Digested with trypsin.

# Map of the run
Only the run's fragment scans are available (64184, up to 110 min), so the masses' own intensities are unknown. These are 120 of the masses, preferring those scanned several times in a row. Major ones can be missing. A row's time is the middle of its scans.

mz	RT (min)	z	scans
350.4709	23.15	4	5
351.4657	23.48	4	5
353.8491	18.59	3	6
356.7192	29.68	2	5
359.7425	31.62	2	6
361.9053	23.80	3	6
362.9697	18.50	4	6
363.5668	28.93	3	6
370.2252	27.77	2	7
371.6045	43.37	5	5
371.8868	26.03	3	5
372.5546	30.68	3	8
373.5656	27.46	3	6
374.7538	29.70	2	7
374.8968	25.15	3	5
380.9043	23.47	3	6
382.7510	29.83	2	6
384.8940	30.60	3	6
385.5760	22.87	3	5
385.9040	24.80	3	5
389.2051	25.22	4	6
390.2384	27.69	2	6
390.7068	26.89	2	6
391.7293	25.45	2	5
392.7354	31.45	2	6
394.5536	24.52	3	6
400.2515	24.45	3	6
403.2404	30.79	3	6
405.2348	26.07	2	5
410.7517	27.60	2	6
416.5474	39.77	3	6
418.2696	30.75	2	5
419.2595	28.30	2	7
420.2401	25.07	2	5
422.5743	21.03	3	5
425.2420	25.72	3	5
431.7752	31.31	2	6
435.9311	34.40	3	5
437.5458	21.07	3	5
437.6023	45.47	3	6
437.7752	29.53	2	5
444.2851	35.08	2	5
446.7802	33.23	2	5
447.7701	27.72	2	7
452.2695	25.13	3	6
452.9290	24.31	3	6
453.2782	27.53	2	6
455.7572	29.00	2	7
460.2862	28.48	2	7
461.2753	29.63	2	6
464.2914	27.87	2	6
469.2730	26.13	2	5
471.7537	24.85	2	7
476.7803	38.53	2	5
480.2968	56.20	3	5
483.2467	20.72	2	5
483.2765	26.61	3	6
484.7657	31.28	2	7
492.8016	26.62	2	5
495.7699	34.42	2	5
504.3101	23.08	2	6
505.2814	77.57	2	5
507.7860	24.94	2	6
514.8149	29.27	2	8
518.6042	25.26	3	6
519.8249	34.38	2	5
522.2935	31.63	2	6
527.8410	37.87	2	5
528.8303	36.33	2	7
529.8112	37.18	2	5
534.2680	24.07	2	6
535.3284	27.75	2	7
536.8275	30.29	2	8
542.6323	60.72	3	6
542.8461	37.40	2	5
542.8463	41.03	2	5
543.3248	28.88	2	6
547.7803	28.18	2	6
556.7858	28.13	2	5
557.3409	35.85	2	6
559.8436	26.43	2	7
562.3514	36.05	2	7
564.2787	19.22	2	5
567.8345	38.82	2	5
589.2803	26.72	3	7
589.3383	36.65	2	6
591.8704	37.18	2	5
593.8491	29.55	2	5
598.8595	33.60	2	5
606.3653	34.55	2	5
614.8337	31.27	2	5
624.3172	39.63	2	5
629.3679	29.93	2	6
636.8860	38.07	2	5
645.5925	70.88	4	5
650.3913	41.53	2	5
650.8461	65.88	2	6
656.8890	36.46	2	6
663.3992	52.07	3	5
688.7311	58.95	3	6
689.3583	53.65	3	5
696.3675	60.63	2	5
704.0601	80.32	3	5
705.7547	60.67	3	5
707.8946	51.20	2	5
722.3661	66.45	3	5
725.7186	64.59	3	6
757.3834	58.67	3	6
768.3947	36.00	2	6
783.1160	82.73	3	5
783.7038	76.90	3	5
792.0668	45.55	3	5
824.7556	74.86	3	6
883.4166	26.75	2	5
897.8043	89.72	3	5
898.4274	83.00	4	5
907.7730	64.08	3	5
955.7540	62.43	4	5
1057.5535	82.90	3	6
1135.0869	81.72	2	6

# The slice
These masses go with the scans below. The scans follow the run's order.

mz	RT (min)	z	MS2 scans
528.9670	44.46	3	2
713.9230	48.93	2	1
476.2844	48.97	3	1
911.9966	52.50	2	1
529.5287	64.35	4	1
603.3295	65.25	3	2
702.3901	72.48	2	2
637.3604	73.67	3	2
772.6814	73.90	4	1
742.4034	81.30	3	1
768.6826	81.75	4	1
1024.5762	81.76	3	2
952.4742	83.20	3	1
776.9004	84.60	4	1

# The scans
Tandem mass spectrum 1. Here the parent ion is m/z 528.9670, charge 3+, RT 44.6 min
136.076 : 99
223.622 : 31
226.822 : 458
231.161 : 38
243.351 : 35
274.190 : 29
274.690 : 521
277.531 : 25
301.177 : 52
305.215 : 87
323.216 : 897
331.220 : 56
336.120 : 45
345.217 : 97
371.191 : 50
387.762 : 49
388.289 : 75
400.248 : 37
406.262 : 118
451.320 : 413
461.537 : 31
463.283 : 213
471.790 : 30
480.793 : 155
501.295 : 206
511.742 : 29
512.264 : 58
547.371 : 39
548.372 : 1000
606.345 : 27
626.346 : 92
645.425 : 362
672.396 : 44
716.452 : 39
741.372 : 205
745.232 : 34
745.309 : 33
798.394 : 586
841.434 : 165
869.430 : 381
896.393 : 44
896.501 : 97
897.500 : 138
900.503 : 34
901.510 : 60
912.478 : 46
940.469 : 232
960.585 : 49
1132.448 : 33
Sequence: [TMTpro]-TGYDGAAPPK[TMTpro]
Est. probability: 99%
Matched peaks: 548.37: y2, 323.22: y3 2+, 798.39: b5, 274.69: y2 2+, 451.32: y1, 869.43: b6, 645.43: y3, 940.47: b7, 463.28: b2, 741.37: b4, 841.43: a6, 406.26: b1, 136.08: imm Y, 626.35: b3, 305.22: intact tag, 912.48: a7, 336.12: int. GYD

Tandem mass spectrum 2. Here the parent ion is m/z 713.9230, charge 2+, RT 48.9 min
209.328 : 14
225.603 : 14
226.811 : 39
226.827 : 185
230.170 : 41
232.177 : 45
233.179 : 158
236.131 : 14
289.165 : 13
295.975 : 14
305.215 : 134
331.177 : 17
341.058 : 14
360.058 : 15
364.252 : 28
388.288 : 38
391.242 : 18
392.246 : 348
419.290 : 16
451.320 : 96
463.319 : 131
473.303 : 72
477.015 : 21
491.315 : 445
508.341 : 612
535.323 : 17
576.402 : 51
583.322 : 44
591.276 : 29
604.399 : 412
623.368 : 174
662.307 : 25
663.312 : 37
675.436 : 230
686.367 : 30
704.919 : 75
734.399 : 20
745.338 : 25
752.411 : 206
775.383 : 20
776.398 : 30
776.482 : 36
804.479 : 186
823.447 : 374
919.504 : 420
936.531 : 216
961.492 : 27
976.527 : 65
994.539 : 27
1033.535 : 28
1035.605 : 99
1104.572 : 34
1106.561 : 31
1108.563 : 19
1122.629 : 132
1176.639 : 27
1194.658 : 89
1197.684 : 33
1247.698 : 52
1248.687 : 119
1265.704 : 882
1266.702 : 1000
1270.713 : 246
Sequence: [TMTpro]-SVIAEDGK[TMTpro]
Est. probability: 99%
Matched peaks: 508.34: y2, 491.32: b2, 919.50: b6, 604.40: b3, 823.45: y5, 392.25: b1, 675.44: b4, 936.53: y6, 752.41: y4, 804.48: b5, 623.37: y3, 305.22: intact tag, 463.32: a2, 1035.61: y7, 451.32: y1, 704.92: p-H2O 2+, 473.30: b2-H2O, 976.53: b7, 576.40: a3, 776.48: a5, 364.25: a1, 734.40: y4-H2O

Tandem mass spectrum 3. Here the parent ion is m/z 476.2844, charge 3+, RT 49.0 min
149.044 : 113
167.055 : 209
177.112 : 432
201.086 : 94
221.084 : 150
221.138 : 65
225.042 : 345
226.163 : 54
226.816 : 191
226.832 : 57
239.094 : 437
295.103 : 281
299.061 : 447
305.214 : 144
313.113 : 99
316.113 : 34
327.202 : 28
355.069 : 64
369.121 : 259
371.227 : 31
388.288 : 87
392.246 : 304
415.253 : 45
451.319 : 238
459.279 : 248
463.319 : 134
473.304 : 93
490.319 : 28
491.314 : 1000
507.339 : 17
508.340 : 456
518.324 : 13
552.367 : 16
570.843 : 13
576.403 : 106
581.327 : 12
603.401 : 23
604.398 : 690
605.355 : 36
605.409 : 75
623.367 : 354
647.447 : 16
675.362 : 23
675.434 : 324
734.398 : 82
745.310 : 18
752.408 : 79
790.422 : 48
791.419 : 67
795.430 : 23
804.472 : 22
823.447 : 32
Same neutral mass as scan 2, in a different charge state and at about the same time. The peaks in common include that scan's b3, b4, b5, y1, y2, y3, y4 and y5.
Sequence: [TMTpro]-SVIAEDGK[TMTpro]
Est. probability: 99%
Matched peaks: 491.31: b2, 604.40: b3, 508.34: y2, 623.37: y3, 675.43: b4, 392.25: b1, 451.32: y1, 305.21: intact tag, 463.32: a2, 576.40: a3, 201.09: int. AE, 473.30: b2-H2O, 734.40: y4-H2O, 752.41: y4, 226.16: y1 2+, 605.36: y3-H2O, 316.11: int. AED, 823.45: y5, 804.47: b5

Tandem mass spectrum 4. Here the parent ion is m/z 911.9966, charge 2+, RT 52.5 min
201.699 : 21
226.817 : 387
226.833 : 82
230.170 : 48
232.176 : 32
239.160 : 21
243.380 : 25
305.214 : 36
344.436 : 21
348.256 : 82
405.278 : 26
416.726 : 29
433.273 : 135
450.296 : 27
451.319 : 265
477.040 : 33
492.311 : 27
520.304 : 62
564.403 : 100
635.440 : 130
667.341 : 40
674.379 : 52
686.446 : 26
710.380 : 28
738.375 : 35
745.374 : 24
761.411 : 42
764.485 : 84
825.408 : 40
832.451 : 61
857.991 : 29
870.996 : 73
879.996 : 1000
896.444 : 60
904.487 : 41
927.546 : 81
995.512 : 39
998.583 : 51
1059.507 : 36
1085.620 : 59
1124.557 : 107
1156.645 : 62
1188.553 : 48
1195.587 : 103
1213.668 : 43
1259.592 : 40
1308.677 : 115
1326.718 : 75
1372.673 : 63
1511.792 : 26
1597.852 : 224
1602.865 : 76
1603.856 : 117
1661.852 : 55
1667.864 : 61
Sequence: [TMTpro]-QSM[Oxidation]ASAYEAIK[TMTpro]
Est. probability: 99%
Matched peaks: 880.00: p-CH4SO 2+, 451.32: y1, 433.27: b1, 635.44: y3, 1308.68: b10-CH4SO, 1124.56: b8-CH4SO, 1195.59: b9-CH4SO, 564.40: y2, 764.49: y4, 927.55: y5, 1326.72: y10-CH4SO, 1372.67: b10, 1156.65: y8, 520.30: b2, 832.45: b6-CH4SO, 896.44: b6, 1085.62: y7, 674.38: b4-CH4SO, 998.58: y6, 1188.55: b8, 761.41: b5-CH4SO, 1259.59: b9, 825.41: b5, 667.34: b3, 995.51: b7-CH4SO, 305.21: intact tag, 1059.51: b7, 738.38: b4, 710.38: a4, 492.31: a2, 405.28: a1

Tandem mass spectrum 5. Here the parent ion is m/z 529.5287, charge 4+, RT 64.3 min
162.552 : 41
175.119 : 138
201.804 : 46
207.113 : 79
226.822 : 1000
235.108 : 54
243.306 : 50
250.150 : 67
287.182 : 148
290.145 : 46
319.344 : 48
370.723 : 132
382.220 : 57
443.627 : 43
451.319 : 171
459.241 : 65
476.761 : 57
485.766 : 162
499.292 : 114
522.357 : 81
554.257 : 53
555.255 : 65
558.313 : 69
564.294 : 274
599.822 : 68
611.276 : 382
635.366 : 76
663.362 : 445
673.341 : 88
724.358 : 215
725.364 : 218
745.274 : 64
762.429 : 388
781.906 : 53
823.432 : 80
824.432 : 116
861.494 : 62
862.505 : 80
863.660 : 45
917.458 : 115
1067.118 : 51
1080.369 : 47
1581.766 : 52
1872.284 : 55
Sequence: [TMTpro]-GHLQTEVEPFDVHFR
Est. probability: 99%
Matched peaks: 485.77: b6 2+, 175.12: y1, 370.72: b4 2+, 917.46: y7, 499.29: b2, 673.34: y5, 558.31: y4, 599.82: b8 2+, 250.15: b2 2+, 459.24: y3, 476.76: b6-H2O 2+

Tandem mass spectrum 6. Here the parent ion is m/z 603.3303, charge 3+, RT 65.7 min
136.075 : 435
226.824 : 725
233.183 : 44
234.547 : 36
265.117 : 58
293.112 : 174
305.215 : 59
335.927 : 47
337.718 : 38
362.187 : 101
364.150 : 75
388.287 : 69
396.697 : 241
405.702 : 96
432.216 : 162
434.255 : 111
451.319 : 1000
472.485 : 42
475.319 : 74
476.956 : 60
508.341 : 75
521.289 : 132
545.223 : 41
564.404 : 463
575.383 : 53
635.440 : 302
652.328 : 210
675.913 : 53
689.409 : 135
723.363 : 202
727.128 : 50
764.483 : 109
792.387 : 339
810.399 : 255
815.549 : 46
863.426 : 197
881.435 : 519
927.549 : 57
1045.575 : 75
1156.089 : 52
Compared with scan 4, this peptide measures about 15.01 Da lighter. Shared peaks include that scan's y1, y2, y3, y4 and y5. Moved by the same mass: that scan's b3 to 652.33, b4 to 723.36, b5 to 810.40, b6 to 881.44.
Sequence: [TMTpro]-Q[Deamidated]SMASAYEAIK[TMTpro]
Est. probability: 99%
Matched peaks: 451.32: y1, 881.44: b6, 564.40: y2, 136.08: imm Y, 792.39: b5-H2O, 635.44: y3, 810.40: b5, 652.33: b3, 723.36: b4, 863.43: b6-H2O, 293.11: int. YE, 521.29: b2, 434.26: b1, 764.48: y4, 364.15: int. AYE, 305.22: intact tag, 265.12: int. YE-CO, 927.55: y5

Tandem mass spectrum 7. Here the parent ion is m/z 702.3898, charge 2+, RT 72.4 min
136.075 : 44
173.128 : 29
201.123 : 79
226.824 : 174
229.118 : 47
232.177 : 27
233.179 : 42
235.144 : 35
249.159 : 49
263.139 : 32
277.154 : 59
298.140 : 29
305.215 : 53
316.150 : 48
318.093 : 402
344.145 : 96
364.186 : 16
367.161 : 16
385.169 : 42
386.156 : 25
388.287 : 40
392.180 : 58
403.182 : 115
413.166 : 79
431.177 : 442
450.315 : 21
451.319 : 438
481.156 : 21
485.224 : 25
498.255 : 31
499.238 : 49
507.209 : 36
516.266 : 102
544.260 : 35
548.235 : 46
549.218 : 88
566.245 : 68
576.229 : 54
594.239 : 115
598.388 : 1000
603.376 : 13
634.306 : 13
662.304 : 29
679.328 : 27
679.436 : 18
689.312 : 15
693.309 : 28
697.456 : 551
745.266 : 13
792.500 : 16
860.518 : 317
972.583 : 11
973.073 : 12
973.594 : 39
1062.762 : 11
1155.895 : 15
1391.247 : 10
Sequence: ISDDLYVFK[TMTpro]
Est. probability: 99%
Matched peaks: 598.39: y2, 697.46: y3, 431.18: b4, 451.32: y1, 318.09: int. SDD, 860.52: y4, 403.18: a4, 516.27: a5, 344.15: int. DDL, 413.17: b4-H2O, 201.12: b2, 277.15: int. LY, 392.18: int. DLY, 305.22: intact tag, 249.16: int. LY-CO, 316.15: b3, 229.12: int. DL, 136.08: imm Y, 973.59: y5, 507.21: int. DDLY, 235.14: int. YV-CO, 544.26: b5, 263.14: int. YV, 298.14: b3-H2O, 173.13: a2, 689.31: b6-H2O

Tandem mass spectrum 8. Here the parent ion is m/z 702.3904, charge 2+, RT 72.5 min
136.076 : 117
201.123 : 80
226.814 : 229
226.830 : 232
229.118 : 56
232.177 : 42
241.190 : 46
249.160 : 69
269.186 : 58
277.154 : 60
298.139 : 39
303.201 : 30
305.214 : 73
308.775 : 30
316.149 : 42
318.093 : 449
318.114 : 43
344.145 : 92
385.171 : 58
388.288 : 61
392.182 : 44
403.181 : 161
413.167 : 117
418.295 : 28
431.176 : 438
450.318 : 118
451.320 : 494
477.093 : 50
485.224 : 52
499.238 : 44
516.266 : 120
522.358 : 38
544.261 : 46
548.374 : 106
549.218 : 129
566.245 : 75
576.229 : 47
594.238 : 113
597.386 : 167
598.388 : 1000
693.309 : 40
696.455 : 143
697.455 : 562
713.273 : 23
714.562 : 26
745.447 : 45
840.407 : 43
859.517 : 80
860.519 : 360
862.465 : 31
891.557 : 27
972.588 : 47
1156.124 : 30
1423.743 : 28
Same precursor as scan 7 and at about the same time. The peaks in common include scan 7's b2, b3, b4, b5, y1, y2, y3 and y4.
Sequence: ISDDLYVFK[TMTpro]
Est. probability: 99%
Matched peaks: 598.39: y2, 697.46: y3, 451.32: y1, 318.09: int. SDD, 431.18: b4, 860.52: y4, 403.18: a4, 516.27: a5, 136.08: imm Y, 413.17: b4-H2O, 344.15: int. DDL, 201.12: b2, 305.21: intact tag, 249.16: int. LY-CO, 277.15: int. LY, 229.12: int. DL, 544.26: b5, 392.18: int. DLY, 316.15: b3, 298.14: b3-H2O

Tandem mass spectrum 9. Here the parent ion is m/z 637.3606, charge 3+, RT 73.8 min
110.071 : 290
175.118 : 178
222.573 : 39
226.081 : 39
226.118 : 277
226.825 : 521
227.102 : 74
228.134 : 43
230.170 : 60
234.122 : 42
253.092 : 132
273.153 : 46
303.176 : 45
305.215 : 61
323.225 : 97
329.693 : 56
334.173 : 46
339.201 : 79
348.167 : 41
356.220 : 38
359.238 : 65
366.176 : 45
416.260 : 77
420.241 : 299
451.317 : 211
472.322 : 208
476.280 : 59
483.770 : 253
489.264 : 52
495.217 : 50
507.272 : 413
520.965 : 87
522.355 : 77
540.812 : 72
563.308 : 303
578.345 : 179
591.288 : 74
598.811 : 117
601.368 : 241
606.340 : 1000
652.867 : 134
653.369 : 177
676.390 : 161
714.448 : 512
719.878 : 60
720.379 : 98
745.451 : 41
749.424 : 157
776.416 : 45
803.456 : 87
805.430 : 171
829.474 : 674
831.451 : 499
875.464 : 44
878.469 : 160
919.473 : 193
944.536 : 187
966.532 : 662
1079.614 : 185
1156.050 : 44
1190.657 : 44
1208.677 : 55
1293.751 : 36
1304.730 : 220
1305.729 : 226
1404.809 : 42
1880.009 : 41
Sequence: [TMTpro]-N[Deamidated]SVPQIHDIELAIR
Est. probability: 50%
Lower-ranked matches: [TMTpro]-N[Deamidated]SVPQLHDIEIAIR (prob. 50%)
The sequence fits with Ile and with Leu.
Matched peaks, taking the likeliest candidate: 606.34: b3, 829.47: y7, 966.53: y8, 714.45: y6, 831.45: b5, 507.27: b2, 420.24: b1, 110.07: imm H, 226.12: int. PQ, 483.77: y8 2+, 601.37: y5, 1305.73: y11 isotope, 1304.73: y11, 472.32: y4, 944.54: b6, 1079.61: y9, 578.35: a3, 175.12: y1, 653.37: y11 2+ isotope, 652.87: y11 2+, 253.09: int. HD, 598.81: b8 2+, 720.38: b10 2+ isotope, 803.46: a5, 339.20: int. PQI, 591.29: int. PQIHD, 359.24: y3, 305.22: intact tag, 719.88: b10 2+, 489.26: b2-H2O, 495.22: int. HDIE, 776.42: b11 2+, 366.18: int. IHD, 1190.66: y10-NH3

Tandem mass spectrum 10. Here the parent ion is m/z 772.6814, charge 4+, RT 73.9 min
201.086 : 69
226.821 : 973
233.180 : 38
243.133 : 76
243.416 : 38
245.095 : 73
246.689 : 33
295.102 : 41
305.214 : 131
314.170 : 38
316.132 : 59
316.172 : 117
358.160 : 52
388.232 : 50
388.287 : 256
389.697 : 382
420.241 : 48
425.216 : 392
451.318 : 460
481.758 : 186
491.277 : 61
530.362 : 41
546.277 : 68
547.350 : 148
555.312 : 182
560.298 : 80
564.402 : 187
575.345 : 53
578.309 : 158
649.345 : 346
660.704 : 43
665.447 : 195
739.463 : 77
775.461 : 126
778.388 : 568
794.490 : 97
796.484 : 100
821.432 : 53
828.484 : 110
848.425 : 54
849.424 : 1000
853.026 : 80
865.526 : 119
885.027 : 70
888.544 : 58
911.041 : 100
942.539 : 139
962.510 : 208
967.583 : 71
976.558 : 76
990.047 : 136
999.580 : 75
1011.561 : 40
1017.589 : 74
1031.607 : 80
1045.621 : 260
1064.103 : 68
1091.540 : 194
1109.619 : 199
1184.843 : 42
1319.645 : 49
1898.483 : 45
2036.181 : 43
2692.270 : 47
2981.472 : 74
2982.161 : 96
Sequence: [TMTpro]-DASAEAIEIDLNK[TMTpro]PM[Oxidation]AETLK[TMTpro]
Est. probability: 99%
Matched peaks: 849.42: b6, 778.39: b5, 451.32: y1, 649.35: b4, 1045.62: y7-CH4SO, 962.51: b7, 1109.62: y7, 665.45: y3, 1091.54: b8, 564.40: y2, 555.31: y7 2+, 578.31: b3, 547.35: int. NK[TMTpro], 942.54: y11 2+, 990.05: b13 2+, 305.21: intact tag, 775.46: int. DLNK[TMTpro], 865.53: y5, 828.48: y9 2+, 796.48: y9-CH4SO 2+, 794.49: y4, 853.03: y10-CH4SO 2+, 560.30: b3-H2O, 243.13: int. IE, 245.10: int. PM[Oxidation], 885.03: y10 2+, 201.09: int. AE, 491.28: b2, 316.13: int. PM[Oxidation]A, 821.43: a6, 358.16: int. EID, 420.24: b1, 530.36: int. K[TMTpro]P, 314.17: int. EAI

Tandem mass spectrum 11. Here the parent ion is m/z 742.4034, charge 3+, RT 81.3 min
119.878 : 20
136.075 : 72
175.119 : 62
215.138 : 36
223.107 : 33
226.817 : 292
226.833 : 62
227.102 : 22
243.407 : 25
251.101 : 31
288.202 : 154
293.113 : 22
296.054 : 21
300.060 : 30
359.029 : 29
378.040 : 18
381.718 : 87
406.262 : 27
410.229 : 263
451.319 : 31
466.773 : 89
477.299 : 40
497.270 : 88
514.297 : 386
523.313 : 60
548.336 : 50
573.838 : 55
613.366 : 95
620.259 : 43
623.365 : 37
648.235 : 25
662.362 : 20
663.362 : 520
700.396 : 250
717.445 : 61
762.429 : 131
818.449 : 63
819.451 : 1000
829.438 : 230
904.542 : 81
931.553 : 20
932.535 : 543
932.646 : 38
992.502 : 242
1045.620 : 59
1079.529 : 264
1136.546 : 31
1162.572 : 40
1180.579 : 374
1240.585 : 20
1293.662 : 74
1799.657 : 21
Sequence: [TMTpro]-TAADVGLITSYESVPELR
Est. probability: 99%
Matched peaks: 819.45: b6, 932.54: b7, 663.36: b4, 514.30: y4, 1180.58: y10, 1079.53: y9, 700.40: y6, 992.50: y8, 829.44: y7, 288.20: y2, 762.43: b5, 613.37: y5, 497.27: y4-NH3, 904.54: a7, 1293.66: y11, 136.08: imm Y, 175.12: y1, 1045.62: b8, 548.34: b3, 1162.57: y10-H2O, 477.30: b2, 215.14: int. IT, 223.11: int. SY-CO, 251.10: int. SY, 406.26: b1, 293.11: int. YE, 227.10: int. PE

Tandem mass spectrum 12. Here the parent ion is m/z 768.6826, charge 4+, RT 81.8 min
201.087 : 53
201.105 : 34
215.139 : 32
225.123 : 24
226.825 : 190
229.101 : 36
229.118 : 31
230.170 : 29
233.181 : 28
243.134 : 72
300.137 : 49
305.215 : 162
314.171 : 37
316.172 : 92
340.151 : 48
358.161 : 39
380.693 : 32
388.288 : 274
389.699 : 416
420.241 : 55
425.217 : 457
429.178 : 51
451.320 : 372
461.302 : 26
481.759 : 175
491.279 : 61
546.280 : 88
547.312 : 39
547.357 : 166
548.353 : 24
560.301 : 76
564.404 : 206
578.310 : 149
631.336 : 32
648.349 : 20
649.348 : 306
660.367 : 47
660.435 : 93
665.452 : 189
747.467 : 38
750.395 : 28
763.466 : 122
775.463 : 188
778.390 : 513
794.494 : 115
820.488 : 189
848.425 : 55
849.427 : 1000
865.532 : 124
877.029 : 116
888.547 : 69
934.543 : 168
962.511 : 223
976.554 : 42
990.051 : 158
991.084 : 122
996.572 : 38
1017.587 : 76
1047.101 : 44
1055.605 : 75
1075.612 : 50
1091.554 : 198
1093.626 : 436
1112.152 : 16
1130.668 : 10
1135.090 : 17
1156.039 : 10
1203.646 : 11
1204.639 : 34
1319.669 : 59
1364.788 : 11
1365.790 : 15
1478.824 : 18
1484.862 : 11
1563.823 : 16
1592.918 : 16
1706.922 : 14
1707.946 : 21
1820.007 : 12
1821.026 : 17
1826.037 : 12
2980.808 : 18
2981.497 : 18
Compared with scan 10, the neutral mass is about 16.00 Da lighter. Recurring here: scan 10's b7, b8, b13 2+, y1, y2, y3, y4 and y5. Shifted by that mass, divided by the ion's charge: scan 10's y7 to 1093.63, y7 2+ to 547.31, y9 2+ to 820.49, y10 2+ to 877.03, y11 2+ to 934.54.
Sequence: [TMTpro]-DASAEAIEIDLNK[TMTpro]PMAETLK[TMTpro]
Est. probability: 99%
Matched peaks: 849.43: b6, 778.39: b5, 1093.63: y7, 451.32: y1, 649.35: b4, 962.51: b7, 564.40: y2, 1091.55: b8, 820.49: y9 2+, 665.45: y3, 775.46: int. DLNK[TMTpro], 934.54: y11 2+, 305.22: intact tag, 990.05: b13 2+, 578.31: b3, 865.53: y5, 991.08: y12 2+, 763.47: y8 2+, 877.03: y10 2+, 794.49: y4, 660.44: int. LNK[TMTpro], 560.30: b3-H2O, 1055.61: y13 2+, 243.13: int. IE, 491.28: b2, 1319.67: b10, 420.24: b1, 201.09: int. AE, 429.18: int. PMAE, 1075.61: y7-H2O, 300.14: int. PMA, 340.15: int. EID-H2O, 1047.10: y13-NH3 2+, 547.31: y7 2+, 358.16: int. EID, 996.57: y6, 314.17: int. EAI, 229.10: int. PM, 1204.64: b9, 201.11: int. PM-CO, 215.14: int. TL, 631.34: b4-H2O, 229.12: int. ID, 750.40: a5, 225.12: int. IE-H2O, 1112.15: y14 2+

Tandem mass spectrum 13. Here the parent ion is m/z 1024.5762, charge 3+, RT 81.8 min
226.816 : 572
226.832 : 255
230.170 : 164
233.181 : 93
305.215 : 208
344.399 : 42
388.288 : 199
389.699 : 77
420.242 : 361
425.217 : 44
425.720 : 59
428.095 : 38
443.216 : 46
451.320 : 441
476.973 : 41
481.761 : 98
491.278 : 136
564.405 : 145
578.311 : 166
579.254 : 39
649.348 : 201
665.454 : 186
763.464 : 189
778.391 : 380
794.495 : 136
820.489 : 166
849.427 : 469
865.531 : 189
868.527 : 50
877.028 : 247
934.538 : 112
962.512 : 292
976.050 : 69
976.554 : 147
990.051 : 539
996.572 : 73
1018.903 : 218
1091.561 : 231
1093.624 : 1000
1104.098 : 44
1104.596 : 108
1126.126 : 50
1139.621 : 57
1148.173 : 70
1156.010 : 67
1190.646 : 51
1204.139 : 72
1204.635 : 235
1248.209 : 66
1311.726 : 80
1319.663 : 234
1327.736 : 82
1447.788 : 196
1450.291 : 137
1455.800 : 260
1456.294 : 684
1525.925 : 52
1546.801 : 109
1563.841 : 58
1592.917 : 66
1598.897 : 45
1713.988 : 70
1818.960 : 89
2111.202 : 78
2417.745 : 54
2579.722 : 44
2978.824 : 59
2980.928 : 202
Same neutral mass as scan 12, at another charge and at about the same time. Shared peaks include scan 12's y4, y5, y6, y7, y8 2+, y9 2+, y10 2+ and y11 2+.
Sequence: [TMTpro]-DASAEAIEIDLNK[TMTpro]PMAETLK[TMTpro]
Est. probability: 99%
Matched peaks: 1093.62: y7, 990.05: b13 2+, 849.43: b6, 451.32: y1, 778.39: b5, 420.24: b1, 962.51: b7, 877.03: y10 2+, 1204.64: b9, 1319.66: b10, 1091.56: b8, 1018.90: p-NH3 3+, 305.22: intact tag, 649.35: b4, 763.46: y8 2+, 865.53: y5, 665.45: y3, 820.49: y9 2+, 578.31: b3, 564.41: y2, 794.50: y4, 491.28: b2, 934.54: y11 2+, 1546.80: b12, 1104.60: b15 2+ isotope, 996.57: y6, 1204.14: b17 2+, 1139.62: b16 2+, 1525.93: y8, 443.22: int. EAIE, 1104.10: b15 2+

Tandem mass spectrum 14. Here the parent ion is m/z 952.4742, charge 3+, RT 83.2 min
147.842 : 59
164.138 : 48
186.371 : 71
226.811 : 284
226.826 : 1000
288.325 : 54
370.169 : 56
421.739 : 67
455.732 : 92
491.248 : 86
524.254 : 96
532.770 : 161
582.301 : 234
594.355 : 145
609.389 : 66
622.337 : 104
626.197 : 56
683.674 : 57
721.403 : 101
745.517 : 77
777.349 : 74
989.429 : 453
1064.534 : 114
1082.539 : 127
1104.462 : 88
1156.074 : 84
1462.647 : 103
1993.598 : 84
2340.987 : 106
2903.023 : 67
Sequence: [TMTpro]-AFASDNATVVIGTSLDPDMNDELR
Est. probability: 90%
Matched peaks: 989.43: y8, 594.36: b3, 1082.54: b8, 1064.53: b8-H2O, 1462.65: y13, 1104.46: y9, 777.35: y6

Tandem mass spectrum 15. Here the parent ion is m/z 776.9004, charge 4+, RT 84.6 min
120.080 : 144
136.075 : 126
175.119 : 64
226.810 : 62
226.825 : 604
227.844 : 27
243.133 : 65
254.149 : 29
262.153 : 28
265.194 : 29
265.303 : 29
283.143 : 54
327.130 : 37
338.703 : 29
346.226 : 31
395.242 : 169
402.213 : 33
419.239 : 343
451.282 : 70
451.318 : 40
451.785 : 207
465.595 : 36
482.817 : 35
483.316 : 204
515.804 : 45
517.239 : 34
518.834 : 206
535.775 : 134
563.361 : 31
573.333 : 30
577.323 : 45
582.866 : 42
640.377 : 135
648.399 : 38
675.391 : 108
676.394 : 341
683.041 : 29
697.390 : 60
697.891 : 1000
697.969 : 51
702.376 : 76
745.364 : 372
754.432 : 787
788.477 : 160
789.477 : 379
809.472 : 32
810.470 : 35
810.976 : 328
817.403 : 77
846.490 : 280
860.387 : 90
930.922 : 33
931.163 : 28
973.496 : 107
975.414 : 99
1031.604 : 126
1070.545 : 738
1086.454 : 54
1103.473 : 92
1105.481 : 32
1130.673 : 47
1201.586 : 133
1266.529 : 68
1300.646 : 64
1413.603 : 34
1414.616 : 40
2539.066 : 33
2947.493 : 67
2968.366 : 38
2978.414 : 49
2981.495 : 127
Sequence: [TMTpro]-DK[TMTpro]LAQDDLLAFYQDDPNDPFR
Est. probability: 99%
Matched peaks: 697.89: b7 2+, 754.43: b8 2+, 745.36: y6, 419.24: y3, 810.98: b9 2+, 846.49: b10 2+, 518.83: b4 2+, 483.32: b3 2+, 120.08: imm F, 640.38: b6 2+, 136.08: imm Y, 975.41: y8, 1103.47: y9, 860.39: y7, 1266.53: y10, 175.12: y1, 1086.45: y9-NH3, 582.87: b5 2+, 1414.62: y11 isotope, 327.13: int. DPN, 1413.60: y11, 517.24: y4-NH3, 402.21: y3-NH3
Further peaks fit a co-eluting peptide: [TMTpro]-SAGGVLIEVMPGVDEAVVER (3+), giving 573.33: y5, 577.32: b4, 676.39: b5, 702.38: y6, 789.48: b6, 817.40: y7, 973.50: y9, 1031.60: b8, 1070.55: y10, 1130.67: b9, 1201.59: y11, 1300.65: y12

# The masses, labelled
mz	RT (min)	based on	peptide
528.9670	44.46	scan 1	[TMTpro]-TGYDGAAPPK[TMTpro]
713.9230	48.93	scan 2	[TMTpro]-SVIAEDGK[TMTpro]
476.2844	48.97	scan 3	[TMTpro]-SVIAEDGK[TMTpro]
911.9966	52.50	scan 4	[TMTpro]-QSM[Oxidation]ASAYEAIK[TMTpro]
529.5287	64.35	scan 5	[TMTpro]-GHLQTEVEPFDVHFR
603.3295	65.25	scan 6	[TMTpro]-Q[Deamidated]SMASAYEAIK[TMTpro]
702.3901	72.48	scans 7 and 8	ISDDLYVFK[TMTpro]
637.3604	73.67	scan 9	[TMTpro]-N[Deamidated]SVPQIHDIELAIR (I or L uncertain)
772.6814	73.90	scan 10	[TMTpro]-DASAEAIEIDLNK[TMTpro]PM[Oxidation]AETLK[TMTpro]
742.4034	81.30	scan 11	[TMTpro]-TAADVGLITSYESVPELR
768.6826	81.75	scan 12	[TMTpro]-DASAEAIEIDLNK[TMTpro]PMAETLK[TMTpro]
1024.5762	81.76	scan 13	[TMTpro]-DASAEAIEIDLNK[TMTpro]PMAETLK[TMTpro]
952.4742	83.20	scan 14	[TMTpro]-AFASDNATVVIGTSLDPDMNDELR
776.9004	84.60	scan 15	[TMTpro]-DK[TMTpro]LAQDDLLAFYQDDPNDPFR